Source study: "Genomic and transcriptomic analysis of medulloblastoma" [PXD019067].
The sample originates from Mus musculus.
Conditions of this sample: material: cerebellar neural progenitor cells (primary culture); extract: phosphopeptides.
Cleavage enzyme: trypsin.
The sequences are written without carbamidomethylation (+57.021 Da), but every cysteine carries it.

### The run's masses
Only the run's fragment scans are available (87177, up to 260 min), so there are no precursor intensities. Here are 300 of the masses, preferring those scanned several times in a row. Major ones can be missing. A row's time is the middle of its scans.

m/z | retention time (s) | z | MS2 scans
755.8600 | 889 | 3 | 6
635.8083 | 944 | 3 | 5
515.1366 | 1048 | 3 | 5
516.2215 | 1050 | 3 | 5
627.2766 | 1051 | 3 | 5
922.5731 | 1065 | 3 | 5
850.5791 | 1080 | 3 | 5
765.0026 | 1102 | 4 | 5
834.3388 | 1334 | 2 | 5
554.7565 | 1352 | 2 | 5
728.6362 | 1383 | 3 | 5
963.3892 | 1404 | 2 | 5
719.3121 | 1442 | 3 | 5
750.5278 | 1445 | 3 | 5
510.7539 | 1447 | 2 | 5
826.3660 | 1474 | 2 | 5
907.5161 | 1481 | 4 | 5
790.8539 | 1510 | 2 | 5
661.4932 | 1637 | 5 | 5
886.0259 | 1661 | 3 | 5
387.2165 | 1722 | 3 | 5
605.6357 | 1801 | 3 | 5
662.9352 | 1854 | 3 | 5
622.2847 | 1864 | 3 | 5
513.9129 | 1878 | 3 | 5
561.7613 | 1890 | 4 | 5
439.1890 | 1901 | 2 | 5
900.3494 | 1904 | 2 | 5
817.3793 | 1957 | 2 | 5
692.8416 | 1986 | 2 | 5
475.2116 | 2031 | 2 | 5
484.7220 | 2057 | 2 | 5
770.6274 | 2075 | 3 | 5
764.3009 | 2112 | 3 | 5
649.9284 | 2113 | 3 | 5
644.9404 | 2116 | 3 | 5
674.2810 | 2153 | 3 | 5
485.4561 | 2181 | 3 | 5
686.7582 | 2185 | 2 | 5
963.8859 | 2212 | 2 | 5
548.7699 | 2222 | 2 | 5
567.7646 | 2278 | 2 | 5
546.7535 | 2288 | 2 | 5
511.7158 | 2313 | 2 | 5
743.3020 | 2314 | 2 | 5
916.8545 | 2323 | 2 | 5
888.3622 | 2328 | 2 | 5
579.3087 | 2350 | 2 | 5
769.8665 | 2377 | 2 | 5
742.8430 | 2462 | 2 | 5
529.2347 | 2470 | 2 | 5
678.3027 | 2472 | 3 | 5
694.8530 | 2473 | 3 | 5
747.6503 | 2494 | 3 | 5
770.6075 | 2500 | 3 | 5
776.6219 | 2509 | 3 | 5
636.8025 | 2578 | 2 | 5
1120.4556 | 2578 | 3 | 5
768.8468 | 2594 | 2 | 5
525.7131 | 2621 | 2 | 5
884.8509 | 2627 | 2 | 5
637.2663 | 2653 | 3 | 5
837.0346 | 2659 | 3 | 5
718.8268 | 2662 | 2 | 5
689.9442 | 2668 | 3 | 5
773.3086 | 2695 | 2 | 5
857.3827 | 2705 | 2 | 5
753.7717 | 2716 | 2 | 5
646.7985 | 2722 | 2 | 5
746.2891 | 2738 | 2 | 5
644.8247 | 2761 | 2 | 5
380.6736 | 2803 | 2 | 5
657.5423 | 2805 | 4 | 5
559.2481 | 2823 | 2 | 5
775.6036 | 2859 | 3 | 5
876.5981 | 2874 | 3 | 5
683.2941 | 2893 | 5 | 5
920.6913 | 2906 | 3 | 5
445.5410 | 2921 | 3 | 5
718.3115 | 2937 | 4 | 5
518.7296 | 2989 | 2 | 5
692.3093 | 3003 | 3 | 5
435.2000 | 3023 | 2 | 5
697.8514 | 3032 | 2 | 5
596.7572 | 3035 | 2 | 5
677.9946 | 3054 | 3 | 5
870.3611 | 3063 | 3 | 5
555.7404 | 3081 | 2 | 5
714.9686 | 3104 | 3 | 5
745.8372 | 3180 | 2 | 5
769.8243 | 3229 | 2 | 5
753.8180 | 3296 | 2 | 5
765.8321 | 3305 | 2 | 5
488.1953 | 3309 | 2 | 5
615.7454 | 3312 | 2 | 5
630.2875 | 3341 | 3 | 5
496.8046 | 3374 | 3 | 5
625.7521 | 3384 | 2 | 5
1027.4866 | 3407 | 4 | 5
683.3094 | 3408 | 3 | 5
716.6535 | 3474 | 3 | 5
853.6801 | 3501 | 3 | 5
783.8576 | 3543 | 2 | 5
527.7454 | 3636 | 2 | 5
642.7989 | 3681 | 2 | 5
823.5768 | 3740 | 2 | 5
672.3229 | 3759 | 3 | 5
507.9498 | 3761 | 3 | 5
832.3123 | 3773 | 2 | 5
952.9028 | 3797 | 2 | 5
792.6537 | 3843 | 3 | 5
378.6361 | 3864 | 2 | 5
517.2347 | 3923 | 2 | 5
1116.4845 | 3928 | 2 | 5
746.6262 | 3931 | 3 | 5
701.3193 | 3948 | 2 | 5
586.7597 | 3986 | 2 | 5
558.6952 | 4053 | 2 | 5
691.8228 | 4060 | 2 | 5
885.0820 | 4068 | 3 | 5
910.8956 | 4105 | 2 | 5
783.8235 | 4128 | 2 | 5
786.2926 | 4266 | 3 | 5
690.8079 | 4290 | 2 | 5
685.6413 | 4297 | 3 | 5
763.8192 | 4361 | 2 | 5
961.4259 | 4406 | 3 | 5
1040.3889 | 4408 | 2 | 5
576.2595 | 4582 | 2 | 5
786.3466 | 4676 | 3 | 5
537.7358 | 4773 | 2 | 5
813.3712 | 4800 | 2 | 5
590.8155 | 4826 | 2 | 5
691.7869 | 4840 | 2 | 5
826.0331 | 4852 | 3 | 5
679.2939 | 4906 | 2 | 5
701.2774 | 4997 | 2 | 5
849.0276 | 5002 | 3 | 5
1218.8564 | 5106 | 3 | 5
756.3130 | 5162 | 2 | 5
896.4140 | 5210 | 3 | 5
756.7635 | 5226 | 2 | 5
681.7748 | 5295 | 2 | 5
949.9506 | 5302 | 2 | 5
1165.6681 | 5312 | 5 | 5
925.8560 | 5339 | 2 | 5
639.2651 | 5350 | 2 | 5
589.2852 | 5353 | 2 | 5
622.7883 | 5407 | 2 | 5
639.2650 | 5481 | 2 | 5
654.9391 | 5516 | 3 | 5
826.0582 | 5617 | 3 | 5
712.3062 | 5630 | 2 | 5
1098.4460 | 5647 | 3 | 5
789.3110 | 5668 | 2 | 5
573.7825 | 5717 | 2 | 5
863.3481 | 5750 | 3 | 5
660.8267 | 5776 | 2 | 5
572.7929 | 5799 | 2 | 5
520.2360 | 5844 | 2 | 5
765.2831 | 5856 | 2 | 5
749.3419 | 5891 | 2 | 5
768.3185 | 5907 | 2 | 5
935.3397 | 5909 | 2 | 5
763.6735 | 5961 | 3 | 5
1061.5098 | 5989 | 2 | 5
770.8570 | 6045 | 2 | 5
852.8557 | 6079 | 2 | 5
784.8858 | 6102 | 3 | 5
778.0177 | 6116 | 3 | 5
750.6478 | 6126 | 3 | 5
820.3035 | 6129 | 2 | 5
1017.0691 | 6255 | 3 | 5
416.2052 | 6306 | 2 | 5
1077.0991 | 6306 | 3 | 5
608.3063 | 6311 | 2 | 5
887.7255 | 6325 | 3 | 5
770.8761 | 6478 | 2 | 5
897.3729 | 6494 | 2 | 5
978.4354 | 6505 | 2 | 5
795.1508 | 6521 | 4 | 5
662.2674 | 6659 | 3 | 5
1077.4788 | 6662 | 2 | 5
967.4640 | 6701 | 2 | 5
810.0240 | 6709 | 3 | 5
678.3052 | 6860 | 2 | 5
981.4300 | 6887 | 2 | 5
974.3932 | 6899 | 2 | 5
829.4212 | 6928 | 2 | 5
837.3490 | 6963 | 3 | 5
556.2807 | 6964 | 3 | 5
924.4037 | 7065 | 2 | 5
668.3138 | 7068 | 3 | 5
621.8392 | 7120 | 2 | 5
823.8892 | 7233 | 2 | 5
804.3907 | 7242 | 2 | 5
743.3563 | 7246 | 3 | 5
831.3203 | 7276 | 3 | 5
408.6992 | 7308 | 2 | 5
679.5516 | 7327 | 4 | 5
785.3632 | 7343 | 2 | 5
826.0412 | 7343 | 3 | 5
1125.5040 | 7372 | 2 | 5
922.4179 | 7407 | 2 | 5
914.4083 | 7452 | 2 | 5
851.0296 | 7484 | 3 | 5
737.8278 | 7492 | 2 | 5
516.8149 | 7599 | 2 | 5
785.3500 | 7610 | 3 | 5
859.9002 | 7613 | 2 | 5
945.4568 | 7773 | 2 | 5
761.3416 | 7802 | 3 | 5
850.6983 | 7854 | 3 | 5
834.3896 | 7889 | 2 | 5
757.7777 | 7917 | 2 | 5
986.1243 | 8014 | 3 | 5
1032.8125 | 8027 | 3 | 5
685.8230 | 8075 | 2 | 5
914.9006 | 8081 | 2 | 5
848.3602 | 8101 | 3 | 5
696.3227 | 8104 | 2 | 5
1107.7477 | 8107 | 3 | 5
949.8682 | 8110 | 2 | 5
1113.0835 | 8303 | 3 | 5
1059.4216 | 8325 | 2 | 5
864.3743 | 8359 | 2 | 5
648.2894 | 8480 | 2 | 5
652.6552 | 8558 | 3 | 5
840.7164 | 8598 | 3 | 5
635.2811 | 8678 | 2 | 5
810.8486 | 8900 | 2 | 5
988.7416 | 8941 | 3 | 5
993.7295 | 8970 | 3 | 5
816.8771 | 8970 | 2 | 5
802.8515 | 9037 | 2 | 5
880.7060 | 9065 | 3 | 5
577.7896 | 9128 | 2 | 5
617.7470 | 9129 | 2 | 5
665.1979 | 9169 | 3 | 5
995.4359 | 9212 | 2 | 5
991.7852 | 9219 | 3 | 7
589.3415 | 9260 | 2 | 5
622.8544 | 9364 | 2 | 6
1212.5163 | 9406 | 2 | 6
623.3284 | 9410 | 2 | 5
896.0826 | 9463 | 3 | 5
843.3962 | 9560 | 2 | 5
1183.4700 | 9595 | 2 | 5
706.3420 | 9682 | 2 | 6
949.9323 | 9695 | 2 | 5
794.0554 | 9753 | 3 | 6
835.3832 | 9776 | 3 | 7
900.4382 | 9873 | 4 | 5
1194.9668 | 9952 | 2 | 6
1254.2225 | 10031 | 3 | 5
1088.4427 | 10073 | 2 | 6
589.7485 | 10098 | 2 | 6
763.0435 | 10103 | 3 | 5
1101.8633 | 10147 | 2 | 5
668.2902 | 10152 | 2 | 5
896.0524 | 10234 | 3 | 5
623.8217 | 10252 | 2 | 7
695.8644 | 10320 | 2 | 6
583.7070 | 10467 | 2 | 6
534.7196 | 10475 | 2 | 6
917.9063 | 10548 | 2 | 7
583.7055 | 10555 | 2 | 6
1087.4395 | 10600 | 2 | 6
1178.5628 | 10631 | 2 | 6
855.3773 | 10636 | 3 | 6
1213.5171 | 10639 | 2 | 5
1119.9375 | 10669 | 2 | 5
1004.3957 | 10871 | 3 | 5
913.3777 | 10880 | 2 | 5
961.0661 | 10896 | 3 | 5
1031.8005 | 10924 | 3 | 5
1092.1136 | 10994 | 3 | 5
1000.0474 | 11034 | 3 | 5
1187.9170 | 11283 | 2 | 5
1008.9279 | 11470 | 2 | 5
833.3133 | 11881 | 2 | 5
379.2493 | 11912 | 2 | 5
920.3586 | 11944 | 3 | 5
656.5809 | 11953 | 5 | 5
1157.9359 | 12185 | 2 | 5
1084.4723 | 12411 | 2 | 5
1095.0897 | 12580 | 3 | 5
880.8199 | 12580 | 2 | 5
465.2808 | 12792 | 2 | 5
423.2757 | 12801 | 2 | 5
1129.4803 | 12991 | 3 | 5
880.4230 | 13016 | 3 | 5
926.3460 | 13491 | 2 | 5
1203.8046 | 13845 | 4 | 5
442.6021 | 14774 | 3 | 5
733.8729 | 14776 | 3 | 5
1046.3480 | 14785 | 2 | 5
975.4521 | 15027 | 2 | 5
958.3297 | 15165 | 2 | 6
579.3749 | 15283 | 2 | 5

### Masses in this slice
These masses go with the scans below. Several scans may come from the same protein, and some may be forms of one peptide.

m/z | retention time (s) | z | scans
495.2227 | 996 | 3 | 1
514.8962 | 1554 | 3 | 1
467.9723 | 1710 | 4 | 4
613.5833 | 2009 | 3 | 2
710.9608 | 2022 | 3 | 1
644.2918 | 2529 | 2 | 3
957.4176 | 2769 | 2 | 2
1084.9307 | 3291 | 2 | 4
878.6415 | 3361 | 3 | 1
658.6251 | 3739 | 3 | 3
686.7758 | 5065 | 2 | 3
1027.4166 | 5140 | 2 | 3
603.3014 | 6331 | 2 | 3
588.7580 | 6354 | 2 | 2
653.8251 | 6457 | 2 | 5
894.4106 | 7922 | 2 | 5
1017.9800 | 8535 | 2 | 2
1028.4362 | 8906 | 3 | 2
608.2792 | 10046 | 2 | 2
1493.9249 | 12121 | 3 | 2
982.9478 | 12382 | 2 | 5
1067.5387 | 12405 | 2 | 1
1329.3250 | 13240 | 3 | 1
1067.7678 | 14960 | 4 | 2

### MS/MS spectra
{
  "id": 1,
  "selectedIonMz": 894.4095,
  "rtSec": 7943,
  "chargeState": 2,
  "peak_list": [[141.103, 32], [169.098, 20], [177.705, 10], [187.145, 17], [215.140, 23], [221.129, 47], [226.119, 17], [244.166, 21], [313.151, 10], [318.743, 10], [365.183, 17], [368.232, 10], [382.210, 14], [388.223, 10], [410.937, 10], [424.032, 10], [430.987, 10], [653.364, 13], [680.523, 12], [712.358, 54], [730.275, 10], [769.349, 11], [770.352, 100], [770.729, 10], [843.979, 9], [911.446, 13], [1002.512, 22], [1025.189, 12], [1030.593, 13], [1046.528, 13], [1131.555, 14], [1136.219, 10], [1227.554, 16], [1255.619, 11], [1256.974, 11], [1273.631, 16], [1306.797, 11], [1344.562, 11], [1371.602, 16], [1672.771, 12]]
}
Peak labels:
  221.129 a2+
  226.119 internal PAG
  244.166 y2+
  313.151 internal PAGS
  769.349 y7+
  770.352 y15++
  1227.554 y11+
  1273.631 y13-H3PO4+
  1371.602 y13+
Rank 1: TFPAGSSLEEASLSS(ph)PK
Probability: 0.70
Close rivals: TFPAGSSLEEASLS(ph)SPK 0.10; TFPAGSSLEEAS(ph)LSSPK 0.05
Positional isomers that this scan does not fully resolve.
From: HEAT repeat-containing protein 6 (Heatr6, Q6P1G0)

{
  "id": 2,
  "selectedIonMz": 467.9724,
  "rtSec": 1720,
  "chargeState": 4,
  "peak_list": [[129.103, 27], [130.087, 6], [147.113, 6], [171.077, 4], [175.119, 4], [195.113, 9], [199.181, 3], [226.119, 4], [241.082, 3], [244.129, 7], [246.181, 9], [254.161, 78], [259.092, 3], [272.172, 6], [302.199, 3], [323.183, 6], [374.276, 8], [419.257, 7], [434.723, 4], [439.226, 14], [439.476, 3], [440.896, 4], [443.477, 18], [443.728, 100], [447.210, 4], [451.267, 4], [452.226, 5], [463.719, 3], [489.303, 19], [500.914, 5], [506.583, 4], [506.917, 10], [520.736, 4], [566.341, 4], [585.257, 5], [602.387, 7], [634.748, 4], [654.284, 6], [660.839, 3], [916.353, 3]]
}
Peak labels:
  129.103 y1-H2O+
  130.087 y1-NH3+
  147.113 y1+
  241.082 internal EE-H2O
  244.129 internal DK
  246.181 y2+
  254.161 b2+
  259.092 internal EE
  323.183 b3-H3PO4+
  374.276 y3+
  443.477 p-H3PO4++++
  452.226 b4-H3PO4+
  463.719 p-NH3++++
  489.303 y4+
  520.736 b9-H3PO4++
  585.257 b10-H3PO4++
  602.387 y5+
  654.284 b6-H3PO4+
Rank 1: RPS(ph)ESDKEEELDKVK
Probability: 0.85
Close rivals: RPSES(ph)DKEEELDKVK 0.10
Positional isomers that this scan does not fully resolve.
From: A-kinase anchor protein 12 (Akap12, Q9WTQ5)

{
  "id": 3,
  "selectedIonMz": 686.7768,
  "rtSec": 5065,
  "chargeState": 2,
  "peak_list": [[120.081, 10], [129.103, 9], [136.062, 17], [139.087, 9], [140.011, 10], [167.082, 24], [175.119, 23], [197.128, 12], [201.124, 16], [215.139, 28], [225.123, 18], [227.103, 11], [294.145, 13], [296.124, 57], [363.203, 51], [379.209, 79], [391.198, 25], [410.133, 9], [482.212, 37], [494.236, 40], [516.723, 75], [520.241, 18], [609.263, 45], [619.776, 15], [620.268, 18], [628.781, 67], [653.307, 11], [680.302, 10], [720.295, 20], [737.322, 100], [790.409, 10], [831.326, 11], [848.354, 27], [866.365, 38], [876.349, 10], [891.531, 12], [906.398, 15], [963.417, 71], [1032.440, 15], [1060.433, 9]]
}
Peak labels:
  120.081 imm(F)
  175.119 y1+
  215.139 a2+
  225.123 b2-H2O+
  227.103 internal PE
  379.209 y3+
  410.133 b3+
  482.212 y8++
  494.236 y4+
  516.723 y9-H3PO4++
  609.263 y5+
  720.295 y6-NH3+
  737.322 y6+
  848.354 y7-H2O+
  866.365 y7+
  963.417 y8+
  1032.440 y9-H3PO4+
Rank 1: ELS(ph)PEQDDGFR
Probability: 0.99
From: HEAT repeat-containing protein 6 (Heatr6, Q6P1G0)

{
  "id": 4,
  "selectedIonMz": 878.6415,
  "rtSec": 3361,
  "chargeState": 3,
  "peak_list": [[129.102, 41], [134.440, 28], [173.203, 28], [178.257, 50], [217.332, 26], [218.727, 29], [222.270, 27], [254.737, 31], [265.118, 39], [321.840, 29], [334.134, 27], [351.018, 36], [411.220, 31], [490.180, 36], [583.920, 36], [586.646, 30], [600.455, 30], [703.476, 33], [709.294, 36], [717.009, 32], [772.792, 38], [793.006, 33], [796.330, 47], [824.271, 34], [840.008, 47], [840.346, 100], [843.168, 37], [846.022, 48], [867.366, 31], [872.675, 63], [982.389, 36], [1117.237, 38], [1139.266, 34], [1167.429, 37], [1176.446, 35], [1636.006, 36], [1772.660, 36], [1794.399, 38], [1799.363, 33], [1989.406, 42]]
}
Peak labels:
  265.118 a2+
  709.294 y6+
  796.330 y7+
  867.366 y8+
  982.389 y9+
Rank 1: YES(ph)YGMHSDDDANSDASSACSER
Probability: 0.25
Close rivals: YESY(ph)GMHSDDDANSDASSACSER 0.15; YESYGMHSDDDANS(ph)DASSACSER 0.05; YESYGMHS(ph)DDDANSDASSACSER 0.05
Positional isomers that this scan does not fully resolve.
From: CLIP-associating protein 2 (Clasp2, Q8BRT1), if the peptide is right

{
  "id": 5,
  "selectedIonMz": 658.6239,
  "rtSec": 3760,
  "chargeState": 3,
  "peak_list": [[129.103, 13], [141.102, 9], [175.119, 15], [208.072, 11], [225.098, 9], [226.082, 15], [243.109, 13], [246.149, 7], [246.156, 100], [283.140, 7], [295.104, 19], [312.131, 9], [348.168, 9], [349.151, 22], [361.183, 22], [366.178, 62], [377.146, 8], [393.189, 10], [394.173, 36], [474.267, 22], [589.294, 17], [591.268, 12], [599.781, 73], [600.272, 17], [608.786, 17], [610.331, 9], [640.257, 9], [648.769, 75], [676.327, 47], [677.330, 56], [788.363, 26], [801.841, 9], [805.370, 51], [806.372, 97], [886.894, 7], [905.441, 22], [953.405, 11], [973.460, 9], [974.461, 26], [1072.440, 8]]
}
Peak labels:
  175.119 y1+
  610.331 y6+
  801.841 y15++
  886.894 y17++
Rank 1: NSGLGSPSHLCSS(ph)PPGPSR
Probability: 0.40
Close rivals: NSGLGSPSHLCS(ph)SPPGPSR 0.10; NSGLGS(ph)PSHLCSSPPGPSR 0.05
Positional isomers that this scan does not fully resolve.
From: RING finger protein unkempt homolog (Unk, Q8BL48), if the peptide is right

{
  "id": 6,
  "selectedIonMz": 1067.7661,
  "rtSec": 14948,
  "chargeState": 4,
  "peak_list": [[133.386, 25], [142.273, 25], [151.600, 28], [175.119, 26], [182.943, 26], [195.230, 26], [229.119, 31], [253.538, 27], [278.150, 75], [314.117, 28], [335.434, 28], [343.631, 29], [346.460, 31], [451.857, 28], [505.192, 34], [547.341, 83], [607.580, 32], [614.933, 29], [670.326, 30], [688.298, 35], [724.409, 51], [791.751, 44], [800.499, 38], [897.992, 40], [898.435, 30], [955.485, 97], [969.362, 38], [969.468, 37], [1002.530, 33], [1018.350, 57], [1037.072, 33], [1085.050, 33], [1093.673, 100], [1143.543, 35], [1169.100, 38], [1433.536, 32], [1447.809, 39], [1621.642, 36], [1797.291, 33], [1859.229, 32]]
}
Peak labels:
  175.119 y1+
  229.119 b2+
  547.341 y11++
  688.298 b6+
  724.409 y14++
  800.499 y8+
  898.435 b8+
  955.485 y18++
  969.468 b9+
  1093.673 y11+
  1447.809 y14+
Rank 1: VECTPTPIAPSM(ox)LPAFS(ph)PAPPTPPTS(ph)PPCPPVVLSAAIAR
Probability: 0.30
Close rivals: VECTPTPIAPS(ph)M(ox)LPAFSPAPPTPPTS(ph)PPCPPVVLSAAIAR 0.15; VECTPTPIAPSM(ox)LPAFSPAPPT(ph)PPTS(ph)PPCPPVVLSAAIAR 0.05
Positional isomers that this scan does not fully resolve.
From: Eukaryotic translation initiation factor 4 gamma 3 (Eif4g3, Q80XI3), if the peptide is right

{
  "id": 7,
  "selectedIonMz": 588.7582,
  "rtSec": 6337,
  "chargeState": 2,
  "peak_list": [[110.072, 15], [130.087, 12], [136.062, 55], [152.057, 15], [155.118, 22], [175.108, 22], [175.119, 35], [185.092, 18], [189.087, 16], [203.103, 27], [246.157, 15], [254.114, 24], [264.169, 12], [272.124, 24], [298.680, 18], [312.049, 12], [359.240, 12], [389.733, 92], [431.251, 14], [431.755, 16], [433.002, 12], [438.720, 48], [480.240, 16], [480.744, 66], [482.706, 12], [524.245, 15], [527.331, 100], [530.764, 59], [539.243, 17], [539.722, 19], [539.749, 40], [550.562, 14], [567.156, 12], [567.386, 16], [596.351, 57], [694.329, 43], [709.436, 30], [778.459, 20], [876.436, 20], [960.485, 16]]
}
Peak labels:
  175.108 a2+
  175.119 y1+
  185.092 b2-H2O+
  203.103 b2+
  246.157 y2+
  264.169 y5++
  272.124 b3-H3PO4+
  298.680 y6-H3PO4++
  359.240 y3+
  438.720 y8-H3PO4++
  527.331 y5+
  596.351 y6-H3PO4+
  694.329 y6+
  709.436 y7-H3PO4+
  876.436 y8-H3PO4+
Rank 1: TTS(ph)IS(ph)PALAR
Probability: 0.98
From: Traf2 and NCK-interacting protein kinase (Tnik, P83510)

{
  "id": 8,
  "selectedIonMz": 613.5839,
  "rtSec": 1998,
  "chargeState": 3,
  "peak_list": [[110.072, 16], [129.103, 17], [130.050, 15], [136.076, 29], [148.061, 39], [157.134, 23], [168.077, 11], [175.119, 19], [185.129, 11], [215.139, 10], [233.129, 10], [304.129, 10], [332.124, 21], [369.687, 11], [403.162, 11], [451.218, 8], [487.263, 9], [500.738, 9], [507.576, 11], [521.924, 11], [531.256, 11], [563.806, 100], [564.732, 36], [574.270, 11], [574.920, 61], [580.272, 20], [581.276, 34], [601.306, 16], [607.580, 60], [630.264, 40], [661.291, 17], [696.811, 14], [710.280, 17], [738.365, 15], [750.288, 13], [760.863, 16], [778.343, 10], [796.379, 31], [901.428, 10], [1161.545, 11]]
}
Peak labels:
  110.072 imm(H)
  136.076 imm(Y)
  168.077 b2-H2O+
  175.119 y1+
  332.124 b3-NH3+
  369.687 y6-H3PO4++
  403.162 b4-NH3+
  451.218 y7-H3PO4++
  487.263 y4-H3PO4+
  581.276 y9-H3PO4++
  601.306 y5-H3PO4+
  607.580 p-H2O+++
  630.264 y9++
  661.291 y10-H3PO4++
  696.811 y11-H3PO4++
  710.280 y10++
  738.365 y6-H3PO4+
  778.343 y12-H3PO4++
  901.428 y7-H3PO4+
  1161.545 y9-H3PO4+
Rank 1: QGYACPYYHNS(ph)KDR
Probability: 0.99
From: RING finger protein unkempt homolog (Unk, Q8BL48)

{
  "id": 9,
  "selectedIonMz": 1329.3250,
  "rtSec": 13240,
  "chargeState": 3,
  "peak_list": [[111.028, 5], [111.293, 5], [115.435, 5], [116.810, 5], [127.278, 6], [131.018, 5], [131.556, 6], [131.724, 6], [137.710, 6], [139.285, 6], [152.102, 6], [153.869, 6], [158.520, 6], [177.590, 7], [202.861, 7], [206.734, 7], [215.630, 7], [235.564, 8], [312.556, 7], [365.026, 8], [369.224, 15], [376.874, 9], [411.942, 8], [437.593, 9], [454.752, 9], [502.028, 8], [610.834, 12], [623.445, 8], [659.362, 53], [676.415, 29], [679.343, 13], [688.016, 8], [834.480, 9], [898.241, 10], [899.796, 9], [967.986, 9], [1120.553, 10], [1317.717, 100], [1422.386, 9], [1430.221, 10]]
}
Peak labels:
  369.224 y3+
  610.834 y12++
  659.362 y13++
  676.415 y6+
  834.480 y8+
  1317.717 y13+
Rank 1: GFGPSILQNETY(ph)GAILSGSPPSSQSIPPSTTSAPPLPPR
Probability: 0.30
Close rivals: GFGPS(ph)ILQNETYGAILSGSPPSSQSIPPSTTSAPPLPPR 0.10; GFGPSILQNETYGAILSGS(ph)PPSSQSIPPSTTSAPPLPPR 0.10
Positional isomers that this scan does not fully resolve.
From: Arf-GAP with SH3 domain, ANK repeat and PH domain-containing protein 2 (Asap2, Q7SIG6), if the peptide is right

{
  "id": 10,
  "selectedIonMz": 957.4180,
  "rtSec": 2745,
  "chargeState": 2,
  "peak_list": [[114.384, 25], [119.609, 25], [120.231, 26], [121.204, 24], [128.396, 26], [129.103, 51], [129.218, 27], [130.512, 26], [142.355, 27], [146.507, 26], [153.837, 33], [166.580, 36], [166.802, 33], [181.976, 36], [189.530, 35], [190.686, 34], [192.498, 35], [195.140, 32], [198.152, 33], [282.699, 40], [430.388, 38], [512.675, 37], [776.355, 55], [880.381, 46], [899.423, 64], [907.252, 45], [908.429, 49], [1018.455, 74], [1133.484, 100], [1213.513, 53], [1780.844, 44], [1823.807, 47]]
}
Peak labels:
  776.355 y6+
  908.429 p-H3PO4++
  1018.455 y8+
  1133.484 y9+
Rank 1: GSS(ph)KDLLDNQSQEEQR
Probability: 0.45
Close rivals: GS(ph)SKDLLDNQSQEEQR 0.15
Positional isomers that this scan does not fully resolve.
From: Eukaryotic translation initiation factor 4 gamma 3 (Eif4g3, Q80XI3), if the peptide is right

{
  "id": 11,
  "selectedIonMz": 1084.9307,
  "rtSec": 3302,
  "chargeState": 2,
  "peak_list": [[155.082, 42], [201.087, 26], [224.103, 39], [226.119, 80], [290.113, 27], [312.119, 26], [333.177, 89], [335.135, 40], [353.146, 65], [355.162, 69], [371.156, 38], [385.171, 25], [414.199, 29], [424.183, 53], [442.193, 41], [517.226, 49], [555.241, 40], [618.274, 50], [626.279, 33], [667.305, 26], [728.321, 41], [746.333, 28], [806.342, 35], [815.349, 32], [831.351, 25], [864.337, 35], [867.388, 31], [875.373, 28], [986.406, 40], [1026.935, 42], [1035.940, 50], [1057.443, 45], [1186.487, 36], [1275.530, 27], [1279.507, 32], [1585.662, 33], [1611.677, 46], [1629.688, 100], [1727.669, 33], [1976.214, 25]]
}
Peak labels:
  155.082 b2+
  201.087 internal EA
  224.103 b3-H2O+
  226.119 internal PQ
  333.177 y3+
  353.146 b4-H2O+
  355.162 internal PQE
  371.156 b4+
  385.171 internal PSEA
  414.199 a5+
  424.183 b5-H2O+
  442.193 b5+
  517.226 y5-H3PO4+
  555.241 internal PQEAE
  618.274 y6-H3PO4+
  626.279 internal PQEAEA
  667.305 b7+
  746.333 y8-H3PO4+
  815.349 y16-H3PO4++
  864.337 y16++
  867.388 b9+
  875.373 y9-H3PO4+
  1035.940 p-H3PO4++
  1275.530 y13-H3PO4+
  1629.688 y16-H3PO4+
  1727.669 y16+
Rank 1: GPSEAPQEAEAEEGATS(ph)DGEK
Probability: 0.95
From: A-kinase anchor protein 12 (Akap12, Q9WTQ5)

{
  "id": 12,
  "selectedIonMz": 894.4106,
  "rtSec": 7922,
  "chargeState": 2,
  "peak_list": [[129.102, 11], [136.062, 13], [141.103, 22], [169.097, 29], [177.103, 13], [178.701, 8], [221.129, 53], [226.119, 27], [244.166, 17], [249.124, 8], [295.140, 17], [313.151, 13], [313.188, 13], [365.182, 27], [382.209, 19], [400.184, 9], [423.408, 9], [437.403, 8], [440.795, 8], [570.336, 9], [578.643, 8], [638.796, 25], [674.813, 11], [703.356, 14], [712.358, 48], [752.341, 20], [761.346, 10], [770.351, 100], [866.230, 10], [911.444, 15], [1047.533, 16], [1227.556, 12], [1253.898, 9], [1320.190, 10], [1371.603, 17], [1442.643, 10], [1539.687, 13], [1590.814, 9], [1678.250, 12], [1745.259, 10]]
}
Peak labels:
  129.102 y1-H2O+
  221.129 a2+
  226.119 internal PAG
  244.166 y2+
  249.124 b2+
  313.151 internal PAGS
  313.188 y3-H3PO4+
  400.184 internal PAGSS
  761.346 y15-H2O++
  770.351 y15++
  1227.556 y11+
  1371.603 y13+
  1442.643 y14+
  1539.687 y15+
Rank 1: TFPAGSSLEEASLSS(ph)PK
Probability: 0.85
From: HEAT repeat-containing protein 6 (Heatr6, Q6P1G0)

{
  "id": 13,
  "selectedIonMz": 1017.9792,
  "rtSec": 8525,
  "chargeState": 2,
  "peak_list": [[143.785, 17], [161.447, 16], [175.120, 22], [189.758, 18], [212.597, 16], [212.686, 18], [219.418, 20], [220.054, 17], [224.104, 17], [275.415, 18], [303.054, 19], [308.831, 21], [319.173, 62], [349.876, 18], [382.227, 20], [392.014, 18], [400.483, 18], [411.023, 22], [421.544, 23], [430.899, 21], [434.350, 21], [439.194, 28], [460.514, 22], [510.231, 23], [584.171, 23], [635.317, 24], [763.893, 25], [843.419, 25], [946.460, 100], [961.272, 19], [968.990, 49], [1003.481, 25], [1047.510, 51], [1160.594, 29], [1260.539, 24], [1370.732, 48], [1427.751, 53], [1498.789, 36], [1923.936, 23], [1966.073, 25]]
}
Peak labels:
  175.120 y1+
  319.173 y3+
  439.194 b6-H3PO4+
  510.231 b7-H3PO4+
  946.460 y9+
  968.990 p-H3PO4++
  1047.510 y10+
  1160.594 y11+
  1370.732 y13+
  1427.751 y14+
  1498.789 y15+
Rank 1: S(ph)PSGGAAGPLLTPSQSLDGSR
Probability: 0.85
Close rivals: SPS(ph)GGAAGPLLTPSQSLDGSR 0.05
Positional isomers that this scan does not fully resolve.
From: BTB/POZ domain-containing protein KCTD12 (Kctd12, Q6WVG3)

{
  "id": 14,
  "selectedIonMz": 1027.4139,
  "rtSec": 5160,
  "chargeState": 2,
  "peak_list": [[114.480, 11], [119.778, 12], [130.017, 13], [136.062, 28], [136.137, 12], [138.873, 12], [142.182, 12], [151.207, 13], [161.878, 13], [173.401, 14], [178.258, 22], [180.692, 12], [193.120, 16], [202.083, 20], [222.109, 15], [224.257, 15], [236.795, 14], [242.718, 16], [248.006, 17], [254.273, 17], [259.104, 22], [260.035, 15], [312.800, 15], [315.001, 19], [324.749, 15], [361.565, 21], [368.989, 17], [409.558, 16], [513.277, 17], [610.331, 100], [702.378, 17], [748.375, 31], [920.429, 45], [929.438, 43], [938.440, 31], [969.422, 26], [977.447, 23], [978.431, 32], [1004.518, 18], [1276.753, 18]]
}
Peak labels:
  202.083 b2+
  259.104 b3+
  513.277 y5+
  610.331 y6+
  978.431 p-H3PO4++
Rank 1: NSGLGSPS(ph)HLCSS(ph)PPGPSR
Probability: 0.30
Close rivals: NSGLGS(ph)PSHLCSS(ph)PPGPSR 0.15; NSGLGSPSHLCS(ph)S(ph)PPGPSR 0.05
Positional isomers that this scan does not fully resolve.
From: RING finger protein unkempt homolog (Unk, Q8BL48), if the peptide is right

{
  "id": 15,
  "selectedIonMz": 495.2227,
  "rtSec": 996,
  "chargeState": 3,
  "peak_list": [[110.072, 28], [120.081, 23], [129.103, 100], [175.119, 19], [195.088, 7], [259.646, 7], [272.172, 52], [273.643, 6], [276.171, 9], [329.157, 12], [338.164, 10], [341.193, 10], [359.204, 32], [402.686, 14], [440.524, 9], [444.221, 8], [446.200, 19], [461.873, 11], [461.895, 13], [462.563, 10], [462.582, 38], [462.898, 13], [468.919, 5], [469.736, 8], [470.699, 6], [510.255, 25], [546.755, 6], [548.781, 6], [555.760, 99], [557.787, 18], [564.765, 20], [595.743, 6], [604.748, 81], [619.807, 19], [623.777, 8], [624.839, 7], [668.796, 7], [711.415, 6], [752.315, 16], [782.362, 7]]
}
Peak labels:
  120.081 imm(F)
  175.119 y1+
  276.171 b2+
  329.157 internal GDR
  341.193 y3-H2O+
  359.204 y3+
  446.200 y11+++
  462.563 p-H3PO4+++
  462.898 p-H3PO4+++ iso1
  469.736 y8-H3PO4++
  555.760 y10-H3PO4++
  595.743 y10-H2O++
  604.748 y10++
  619.807 y11-H3PO4++
  668.796 y11++
  782.362 y7-H3PO4+
Rank 1: FKGDRPPCS(ph)PSR
Probability: 0.98
From: Polypyrimidine tract-binding protein 3 (Ptbp3, Q8BHD7)

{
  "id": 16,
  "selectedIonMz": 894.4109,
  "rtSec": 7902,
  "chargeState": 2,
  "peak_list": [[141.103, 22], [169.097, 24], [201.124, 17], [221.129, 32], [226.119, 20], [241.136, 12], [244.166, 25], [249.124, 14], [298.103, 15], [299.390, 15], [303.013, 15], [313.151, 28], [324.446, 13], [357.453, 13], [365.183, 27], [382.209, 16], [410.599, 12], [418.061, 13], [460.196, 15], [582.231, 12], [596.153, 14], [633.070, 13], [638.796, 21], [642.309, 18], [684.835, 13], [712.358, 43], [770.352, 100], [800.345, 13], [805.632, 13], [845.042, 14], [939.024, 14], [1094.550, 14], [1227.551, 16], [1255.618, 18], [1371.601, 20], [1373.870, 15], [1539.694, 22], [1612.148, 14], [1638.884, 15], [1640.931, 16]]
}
The same precursor as scan 12 and at about the same time. Shared peaks include that scan's b2+, y2+, y11+, y13+, y15+ and y15++.
Peak labels:
  221.129 a2+
  226.119 internal PAG
  244.166 y2+
  249.124 b2+
  313.151 internal PAGS
  770.352 y15++
  1227.551 y11+
  1371.601 y13+
  1539.694 y15+
Rank 1: TFPAGSSLEEASLSS(ph)PK
Probability: 0.65
Close rivals: TFPAGSSLEEASLS(ph)SPK 0.10; TFPAGSSLEEAS(ph)LSSPK 0.10
Positional isomers that this scan does not fully resolve.
From: HEAT repeat-containing protein 6 (Heatr6, Q6P1G0)

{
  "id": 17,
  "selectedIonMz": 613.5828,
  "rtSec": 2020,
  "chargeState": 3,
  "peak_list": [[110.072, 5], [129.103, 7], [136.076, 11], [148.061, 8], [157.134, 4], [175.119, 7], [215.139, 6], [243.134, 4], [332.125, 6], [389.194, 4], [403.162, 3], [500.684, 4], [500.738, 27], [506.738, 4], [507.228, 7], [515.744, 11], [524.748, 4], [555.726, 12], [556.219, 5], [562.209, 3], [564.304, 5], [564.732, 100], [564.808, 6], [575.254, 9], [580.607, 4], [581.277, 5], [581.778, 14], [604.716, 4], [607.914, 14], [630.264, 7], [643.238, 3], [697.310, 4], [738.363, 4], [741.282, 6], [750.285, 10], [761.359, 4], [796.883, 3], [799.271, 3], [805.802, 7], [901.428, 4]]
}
Peak labels:
  110.072 imm(H)
  136.076 imm(Y)
  175.119 y1+
  332.125 b3-NH3+
  403.162 b4-NH3+
  562.209 b5-H2O+
  581.277 y9-H3PO4++
  607.914 p-NH3+++
  630.264 y9++
  738.363 y6-H3PO4+
  901.428 y7-H3PO4+
Rank 1: QGYACPYYHNS(ph)KDR
Probability: 0.90
From: RING finger protein unkempt homolog (Unk, Q8BL48)

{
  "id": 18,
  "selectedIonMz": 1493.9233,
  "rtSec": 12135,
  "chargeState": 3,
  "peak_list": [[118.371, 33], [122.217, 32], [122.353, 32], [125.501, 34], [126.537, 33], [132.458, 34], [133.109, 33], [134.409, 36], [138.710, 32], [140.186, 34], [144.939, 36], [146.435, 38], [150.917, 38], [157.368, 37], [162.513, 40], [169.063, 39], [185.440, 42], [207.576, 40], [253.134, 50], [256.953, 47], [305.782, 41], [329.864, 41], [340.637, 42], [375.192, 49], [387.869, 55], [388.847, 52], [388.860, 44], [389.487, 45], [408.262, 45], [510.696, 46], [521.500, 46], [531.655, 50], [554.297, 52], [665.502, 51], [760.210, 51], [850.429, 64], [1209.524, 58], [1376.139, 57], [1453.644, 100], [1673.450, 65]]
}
Peak labels:
  375.192 y7++
  850.429 y8+
  1209.524 y11+
  1453.644 y13+
Rank 1: TQTY(ph)PTDWSDDESNNPFSSTDANGDSNPFDEDTTSGTEVR
Probability: 0.40
From: Protein kinase C and casein kinase substrate in neurons protein 2 (Pacsin2, Q9WVE8), if the peptide is right

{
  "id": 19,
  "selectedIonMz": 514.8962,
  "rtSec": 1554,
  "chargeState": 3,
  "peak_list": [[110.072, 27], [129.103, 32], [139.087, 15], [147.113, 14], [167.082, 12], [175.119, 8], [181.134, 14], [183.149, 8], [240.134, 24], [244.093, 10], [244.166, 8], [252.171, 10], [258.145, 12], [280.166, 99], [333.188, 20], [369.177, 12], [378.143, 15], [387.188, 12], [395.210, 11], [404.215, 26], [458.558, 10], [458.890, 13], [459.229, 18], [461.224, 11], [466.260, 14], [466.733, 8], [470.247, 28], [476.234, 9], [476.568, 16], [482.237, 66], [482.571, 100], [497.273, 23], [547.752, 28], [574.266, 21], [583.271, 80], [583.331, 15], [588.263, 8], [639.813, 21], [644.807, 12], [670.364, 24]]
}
Peak labels:
  110.072 imm(H)
  167.082 b2-H3PO4+
  175.119 y1+
  244.093 internal AGD
  280.166 b3-H3PO4+
  333.188 y3+
  378.143 b3+
  395.210 y7-H2O++
  404.215 y7++
  459.229 y13+++
  470.247 y4+
  482.237 p-H3PO4+++
  482.571 p-H3PO4+++ iso1
  547.752 y10++
  574.266 y11-H2O++
  583.271 y11++
  583.331 y5+
  639.813 y12++
  670.364 y6+
Rank 1: S(ph)PLAGDDHSIHSAR
Probability: 0.99
From: Phosphatidylinositol polyphosphate 5-phosphatase type IV (Inpp5e, Q9JII1)

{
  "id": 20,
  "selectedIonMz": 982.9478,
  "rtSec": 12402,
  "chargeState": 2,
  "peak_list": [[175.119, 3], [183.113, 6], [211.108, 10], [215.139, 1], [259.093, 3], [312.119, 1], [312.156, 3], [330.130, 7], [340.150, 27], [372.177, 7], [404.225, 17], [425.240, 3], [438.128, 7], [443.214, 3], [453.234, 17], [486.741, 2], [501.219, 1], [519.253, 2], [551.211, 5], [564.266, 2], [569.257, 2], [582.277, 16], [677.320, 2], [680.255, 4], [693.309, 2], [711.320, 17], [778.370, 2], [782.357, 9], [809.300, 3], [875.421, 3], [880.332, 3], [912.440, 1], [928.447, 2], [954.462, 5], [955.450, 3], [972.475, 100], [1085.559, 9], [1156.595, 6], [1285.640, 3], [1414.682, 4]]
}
Peak labels:
  175.119 y1+
  211.108 b2-H3PO4+
  259.093 internal EE
  312.119 internal EEA-H2O
  330.130 internal EEA
  340.150 b3-H3PO4+
  372.177 internal ELE
  404.225 y4+
  438.128 b3+
  443.214 internal LEEA
  453.234 b4-H3PO4+
  486.741 y10++
  501.219 internal ELEE
  519.253 y5+
  551.211 b4+
  569.257 internal PPTSAD
  582.277 b5-H3PO4+
  677.320 y7+
  680.255 b5+
  711.320 b6-H3PO4+
  778.370 y8+
  782.357 b7-H3PO4+
  809.300 b6+
  875.421 y9+
  880.332 b7+
  954.462 y10-H2O+
  955.450 y10-NH3+
  972.475 y10+
  1085.559 y11+
  1156.595 y12+
  1285.640 y13+
  1414.682 y14+
Rank 1: (ac)-S(ph)VELEEALPPTSADGTAR
Probability: 0.99
From: H1.10 linker histone (H1f10, A0A991ENW0)

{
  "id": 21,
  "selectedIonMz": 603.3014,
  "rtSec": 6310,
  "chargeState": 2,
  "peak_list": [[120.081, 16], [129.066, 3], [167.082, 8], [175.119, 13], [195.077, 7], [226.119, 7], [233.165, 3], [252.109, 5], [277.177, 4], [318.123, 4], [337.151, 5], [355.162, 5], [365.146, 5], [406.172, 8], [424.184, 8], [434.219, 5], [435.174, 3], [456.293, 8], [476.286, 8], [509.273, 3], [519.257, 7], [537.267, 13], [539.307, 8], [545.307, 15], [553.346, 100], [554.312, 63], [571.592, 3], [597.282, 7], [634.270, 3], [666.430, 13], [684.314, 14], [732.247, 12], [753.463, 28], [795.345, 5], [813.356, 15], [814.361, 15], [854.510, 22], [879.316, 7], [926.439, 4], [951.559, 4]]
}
Peak labels:
  175.119 y1+
  277.177 y5++
  355.162 b4-H3PO4+
  456.293 y4+
  476.286 y9++
  553.346 y5+
  554.312 p-H3PO4++
  666.430 y6+
  753.463 y7+
  854.510 y8+
  951.559 y9+
Rank 1: SS(ph)PTSLPPLAR
Probability: 0.70
Close rivals: S(ph)SPTSLPPLAR 0.25
Positional isomers that this scan does not fully resolve.
From: Eukaryotic translation initiation factor 4 gamma 3 (Eif4g3, Q80XI3)

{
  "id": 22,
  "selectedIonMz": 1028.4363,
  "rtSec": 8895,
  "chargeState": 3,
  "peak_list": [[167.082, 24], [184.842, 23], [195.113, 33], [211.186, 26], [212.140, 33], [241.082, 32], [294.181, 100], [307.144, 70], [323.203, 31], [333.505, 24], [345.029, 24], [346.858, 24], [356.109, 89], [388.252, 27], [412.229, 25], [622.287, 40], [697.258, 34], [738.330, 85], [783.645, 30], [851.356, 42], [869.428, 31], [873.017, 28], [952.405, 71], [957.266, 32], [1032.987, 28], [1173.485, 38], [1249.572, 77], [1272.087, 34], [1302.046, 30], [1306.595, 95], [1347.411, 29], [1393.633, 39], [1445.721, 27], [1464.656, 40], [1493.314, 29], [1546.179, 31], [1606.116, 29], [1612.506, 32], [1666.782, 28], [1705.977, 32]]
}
Peak labels:
  195.113 internal PP
  241.082 b2-H2O+
  294.181 internal PPV
  307.144 y2+
  356.109 b3-H2O+
  622.287 y5+
  738.330 b7+
  851.356 y7+
  952.405 y8+
  1173.485 y22++
  1249.572 y11+
  1306.595 y12+
  1393.633 y13+
  1464.656 y14+
Rank 1: EEDAPPVPS(ph)PTSCTAASGPSLTDNSDICK
Probability: 0.55
Close rivals: EEDAPPVPSPTS(ph)CTAASGPSLTDNSDICK 0.20; EEDAPPVPSPT(ph)SCTAASGPSLTDNSDICK 0.10
Positional isomers that this scan does not fully resolve.
From: Eukaryotic translation initiation factor 4 gamma 3 (Eif4g3, Q80XI3)

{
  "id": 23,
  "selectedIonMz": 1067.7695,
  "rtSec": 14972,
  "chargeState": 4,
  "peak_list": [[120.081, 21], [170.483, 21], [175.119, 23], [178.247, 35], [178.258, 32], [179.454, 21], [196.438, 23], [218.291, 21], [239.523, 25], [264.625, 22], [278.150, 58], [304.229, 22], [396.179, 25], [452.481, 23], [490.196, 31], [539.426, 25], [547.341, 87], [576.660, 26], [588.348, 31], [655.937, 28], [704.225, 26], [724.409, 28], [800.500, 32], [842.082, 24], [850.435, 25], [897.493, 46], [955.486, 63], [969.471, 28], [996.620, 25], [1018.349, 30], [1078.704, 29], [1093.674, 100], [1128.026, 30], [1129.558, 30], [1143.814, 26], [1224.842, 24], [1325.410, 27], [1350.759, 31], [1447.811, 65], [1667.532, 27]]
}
Peak labels:
  120.081 imm(F)
  175.119 y1+
  490.196 b4+
  547.341 y11++
  588.348 y6+
  724.409 y14++
  800.500 y8+
  955.486 y18++
  969.471 b9+
  996.620 y10+
  1093.674 y11+
  1350.759 y13+
  1447.811 y14+
Rank 1: VECTPTPIAPSM(ox)LPAFS(ph)PAPPTPPTS(ph)PPCPPVVLSAAIAR
Probability: 0.45
Close rivals: VECTPTPIAPS(ph)M(ox)LPAFSPAPPTPPTS(ph)PPCPPVVLSAAIAR 0.25; VECTPTPIAPSM(ox)LPAFSPAPPT(ph)PPTS(ph)PPCPPVVLSAAIAR 0.05
Positional isomers that this scan does not fully resolve.
From: Eukaryotic translation initiation factor 4 gamma 3 (Eif4g3, Q80XI3), if the peptide is right

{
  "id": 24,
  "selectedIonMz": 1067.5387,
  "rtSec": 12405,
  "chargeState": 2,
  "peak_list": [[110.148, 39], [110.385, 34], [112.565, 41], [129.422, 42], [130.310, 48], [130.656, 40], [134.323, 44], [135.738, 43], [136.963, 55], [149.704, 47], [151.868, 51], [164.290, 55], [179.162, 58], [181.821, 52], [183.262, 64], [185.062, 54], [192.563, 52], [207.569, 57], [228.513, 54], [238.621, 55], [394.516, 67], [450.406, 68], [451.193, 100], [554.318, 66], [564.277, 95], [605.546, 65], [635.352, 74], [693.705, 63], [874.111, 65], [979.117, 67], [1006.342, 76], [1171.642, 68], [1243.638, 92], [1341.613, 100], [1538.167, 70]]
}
Peak labels: no assignments
Rank 1: unknown

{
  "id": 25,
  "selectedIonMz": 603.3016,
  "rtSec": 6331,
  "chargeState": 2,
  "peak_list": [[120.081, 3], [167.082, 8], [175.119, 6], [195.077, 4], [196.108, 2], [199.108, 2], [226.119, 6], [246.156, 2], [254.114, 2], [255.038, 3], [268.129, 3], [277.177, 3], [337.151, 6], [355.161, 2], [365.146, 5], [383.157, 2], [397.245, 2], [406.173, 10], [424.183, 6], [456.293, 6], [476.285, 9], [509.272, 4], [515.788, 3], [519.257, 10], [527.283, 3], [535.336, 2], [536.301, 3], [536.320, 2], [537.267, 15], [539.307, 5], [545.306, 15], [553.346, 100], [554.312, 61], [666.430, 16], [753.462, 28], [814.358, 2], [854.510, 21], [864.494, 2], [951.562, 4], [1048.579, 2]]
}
Peak labels:
  175.119 y1+
  199.108 internal PT
  246.156 y2+
  254.114 b3-H3PO4+
  255.038 b2+
  277.177 y5++
  355.161 b4-H3PO4+
  456.293 y4+
  476.285 y9++
  536.320 y5-NH3+
  553.346 y5+
  554.312 p-H3PO4++
  666.430 y6+
  753.462 y7+
  854.510 y8+
  951.562 y9+
Rank 1: SS(ph)PTSLPPLAR
Probability: 0.75
Close rivals: S(ph)SPTSLPPLAR 0.25
Positional isomers that this scan does not fully resolve.
From: Eukaryotic translation initiation factor 4 gamma 3 (Eif4g3, Q80XI3)

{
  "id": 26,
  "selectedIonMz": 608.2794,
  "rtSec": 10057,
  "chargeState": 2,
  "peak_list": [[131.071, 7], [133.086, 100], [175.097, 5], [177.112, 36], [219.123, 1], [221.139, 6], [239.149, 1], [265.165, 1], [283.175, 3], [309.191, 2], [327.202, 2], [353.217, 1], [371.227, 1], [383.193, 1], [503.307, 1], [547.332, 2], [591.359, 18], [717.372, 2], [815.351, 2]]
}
Peak labels:
  383.193 b4-H2O+
  717.372 y6-H3PO4+
  815.351 y6+
Rank 1: EGITPWAS(ph)FK
Probability: 0.35
Close rivals: EGIT(ph)PWASFK 0.20
Positional isomers that this scan does not fully resolve.
From: A-kinase anchor protein 12 (Akap12, Q9WTQ5), if the peptide is right

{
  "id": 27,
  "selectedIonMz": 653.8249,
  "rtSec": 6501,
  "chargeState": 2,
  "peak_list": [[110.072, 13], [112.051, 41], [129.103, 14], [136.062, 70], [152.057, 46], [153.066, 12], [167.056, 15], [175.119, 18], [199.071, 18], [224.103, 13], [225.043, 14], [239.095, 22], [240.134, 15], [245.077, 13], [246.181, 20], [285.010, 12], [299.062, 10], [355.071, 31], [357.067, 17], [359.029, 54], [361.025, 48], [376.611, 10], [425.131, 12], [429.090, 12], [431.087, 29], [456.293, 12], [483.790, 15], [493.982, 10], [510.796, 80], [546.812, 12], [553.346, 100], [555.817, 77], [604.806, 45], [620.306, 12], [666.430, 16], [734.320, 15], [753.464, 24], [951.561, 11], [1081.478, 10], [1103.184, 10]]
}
Peak labels:
  175.119 y1+
  456.293 y4+
  510.796 y10-H3PO4++
  553.346 y5+
  666.430 y6+
  753.464 y7+
  951.561 y9+
Rank 1: TSS(ph)PTSLPPLAR
Probability: 0.95
From: Eukaryotic translation initiation factor 4 gamma 3 (Eif4g3, Q80XI3)

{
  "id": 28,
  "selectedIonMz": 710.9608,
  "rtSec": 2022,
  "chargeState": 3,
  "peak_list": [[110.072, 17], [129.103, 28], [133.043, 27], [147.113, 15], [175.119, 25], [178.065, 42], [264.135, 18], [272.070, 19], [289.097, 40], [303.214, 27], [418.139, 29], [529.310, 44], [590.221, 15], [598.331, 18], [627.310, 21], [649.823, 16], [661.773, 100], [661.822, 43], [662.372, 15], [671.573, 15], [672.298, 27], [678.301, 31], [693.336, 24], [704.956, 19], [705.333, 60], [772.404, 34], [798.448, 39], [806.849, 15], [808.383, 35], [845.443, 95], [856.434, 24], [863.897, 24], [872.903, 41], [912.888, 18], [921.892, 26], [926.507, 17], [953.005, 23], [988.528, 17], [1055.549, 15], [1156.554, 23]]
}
Peak labels:
  133.043 a1+
  175.119 y1+
  272.070 b2-NH3+
  289.097 b2+
  303.214 y2+
  418.139 b3+
  529.310 y4+
  598.331 y5-H3PO4+
  649.823 y11-H3PO4++
  678.301 p-H3PO4+++
  693.336 y12-H3PO4++
  704.956 p-H2O+++
  798.448 y7-H3PO4+
  806.849 y13++
  808.383 y14-H3PO4++
  872.903 y15-H3PO4++
  912.888 y15-H2O++
  921.892 y15++
  926.507 y8-H3PO4+
  1055.549 y9-H3PO4+
Rank 1: CQETESNEEQSIS(ph)PEKR
Probability: 0.98
From: A-kinase anchor protein 12 (Akap12, Q9WTQ5)

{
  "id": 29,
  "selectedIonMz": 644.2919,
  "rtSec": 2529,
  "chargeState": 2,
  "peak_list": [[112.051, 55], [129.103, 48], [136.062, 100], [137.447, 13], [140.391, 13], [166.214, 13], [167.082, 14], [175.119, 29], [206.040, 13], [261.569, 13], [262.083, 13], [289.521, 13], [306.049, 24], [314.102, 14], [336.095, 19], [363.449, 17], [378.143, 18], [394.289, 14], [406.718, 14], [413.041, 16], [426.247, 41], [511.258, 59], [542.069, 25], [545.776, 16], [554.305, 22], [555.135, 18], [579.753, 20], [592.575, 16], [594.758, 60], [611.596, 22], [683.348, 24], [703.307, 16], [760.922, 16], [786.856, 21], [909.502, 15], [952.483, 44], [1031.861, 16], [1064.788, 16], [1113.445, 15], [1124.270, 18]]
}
Peak labels:
  175.119 y1+
  336.095 b3+
  426.247 y4+
  511.258 y10-H3PO4++
  554.305 y5+
  683.348 y6+
  952.483 y9+
Rank 1: APS(ph)PTAEQPPGR
Probability: 0.99
From: NGFI-A-binding protein 2 (Nab2, Q61127)

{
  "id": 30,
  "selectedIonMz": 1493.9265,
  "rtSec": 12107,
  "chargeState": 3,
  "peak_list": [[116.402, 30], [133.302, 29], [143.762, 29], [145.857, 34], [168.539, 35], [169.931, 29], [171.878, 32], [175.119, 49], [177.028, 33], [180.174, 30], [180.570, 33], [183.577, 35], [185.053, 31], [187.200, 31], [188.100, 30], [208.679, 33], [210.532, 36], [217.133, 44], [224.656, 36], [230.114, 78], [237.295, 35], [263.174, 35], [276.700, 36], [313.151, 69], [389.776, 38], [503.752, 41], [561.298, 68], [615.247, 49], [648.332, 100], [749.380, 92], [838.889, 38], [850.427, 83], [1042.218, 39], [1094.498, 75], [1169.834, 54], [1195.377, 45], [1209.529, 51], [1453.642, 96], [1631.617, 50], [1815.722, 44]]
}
Peak labels:
  175.119 y1+
  230.114 b2+
  313.151 b3-H3PO4+
  561.298 y5+
  648.332 y6+
  749.380 y7+
  850.427 y8+
  1094.498 y10+
  1209.529 y11+
  1453.642 y13+
Rank 1: TQT(ph)YPTDWSDDESNNPFSSTDANGDSNPFDEDTTSGTEVR
Probability: 0.20
Close rivals: TQTYPTDWS(ph)DDESNNPFSSTDANGDSNPFDEDTTSGTEVR 0.20; TQTYPT(ph)DWSDDESNNPFSSTDANGDSNPFDEDTTSGTEVR 0.15; TQTYPTDWSDDESNNPFSSTDANGDS(ph)NPFDEDTTSGTEVR 0.10
Positional isomers that this scan does not fully resolve.
From: Protein kinase C and casein kinase substrate in neurons protein 2 (Pacsin2, Q9WVE8), if the peptide is right

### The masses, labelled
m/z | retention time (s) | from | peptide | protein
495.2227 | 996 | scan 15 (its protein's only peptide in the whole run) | FKGDRPPCS(ph)PSR | Ptbp3 (rests on one peptide)
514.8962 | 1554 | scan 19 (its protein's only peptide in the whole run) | S(ph)PLAGDDHSIHSAR | Inpp5e (rests on one peptide)
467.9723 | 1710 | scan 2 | RPS(ph)ESDKEEELDKVK (site uncertain) | Akap12
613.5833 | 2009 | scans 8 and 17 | QGYACPYYHNS(ph)KDR | Unk
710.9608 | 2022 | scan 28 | CQETESNEEQSIS(ph)PEKR | Akap12
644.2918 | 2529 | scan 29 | APS(ph)PTAEQPPGR | Nab2
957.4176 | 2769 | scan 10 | GSS(ph)KDLLDNQSQEEQR (only a guess) | Eif4g3, if the peptide is right
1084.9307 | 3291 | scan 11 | GPSEAPQEAEAEEGATS(ph)DGEK | Akap12
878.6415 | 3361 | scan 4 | YES(ph)YGMHSDDDANSDASSACSER (only a guess) | Clasp2, if the peptide is right
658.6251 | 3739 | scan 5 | NSGLGSPSHLCSS(ph)PPGPSR (only a guess) | Unk, if the peptide is right
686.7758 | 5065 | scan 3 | ELS(ph)PEQDDGFR | Heatr6
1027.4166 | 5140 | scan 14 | NSGLGSPS(ph)HLCSS(ph)PPGPSR (only a guess) | Unk, if the peptide is right
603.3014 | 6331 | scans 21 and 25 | SS(ph)PTSLPPLAR (site uncertain) | Eif4g3
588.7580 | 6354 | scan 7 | TTS(ph)IS(ph)PALAR | Tnik
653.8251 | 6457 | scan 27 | TSS(ph)PTSLPPLAR | Eif4g3
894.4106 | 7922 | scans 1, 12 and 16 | TFPAGSSLEEASLSS(ph)PK | Heatr6
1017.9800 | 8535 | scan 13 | S(ph)PSGGAAGPLLTPSQSLDGSR (site uncertain) | Kctd12
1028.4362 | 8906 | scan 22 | EEDAPPVPS(ph)PTSCTAASGPSLTDNSDICK (site uncertain) | Eif4g3
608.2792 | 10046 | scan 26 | EGITPWAS(ph)FK (only a guess) | Akap12, if the peptide is right
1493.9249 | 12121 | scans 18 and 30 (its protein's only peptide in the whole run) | TQTY(ph)PTDWSDDESNNPFSSTDANGDSNPFDEDTTSGTEVR (only a guess) | Pacsin2, if the peptide is right (rests on one peptide)
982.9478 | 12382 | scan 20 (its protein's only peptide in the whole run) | (ac)-S(ph)VELEEALPPTSADGTAR | H1f10 (rests on one peptide)
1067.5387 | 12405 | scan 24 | unassigned | -
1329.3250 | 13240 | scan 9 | GFGPSILQNETY(ph)GAILSGSPPSSQSIPPSTTSAPPLPPR (only a guess) | Asap2, if the peptide is right
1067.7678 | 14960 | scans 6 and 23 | VECTPTPIAPSM(ox)LPAFS(ph)PAPPTPPTS(ph)PPCPPVVLSAAIAR (only a guess) | Eif4g3, if the peptide is right

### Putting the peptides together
- Scans 1, 3, 12 and 16: 2 peptides of HEAT repeat-containing protein 6 (Heatr6, Q6P1G0). These scans cover residues 21-31 and 632-648 of its 1184 residues.
- Scans 2, 11 and 28: 3 peptides of A-kinase anchor protein 12 (Akap12, Q9WTQ5). These scans cover residues 568-588, 611-625 and 1280-1296 of its 1684 residues. Scan 26 may belong here too.
- Scans 21, 22, 25 and 27: 3 peptides of Eukaryotic translation initiation factor 4 gamma 3 (Eif4g3, Q80XI3). These scans cover residues 265-276 and 306-334 of its 1579 residues. Scans 6, 10 and 23 may belong here too.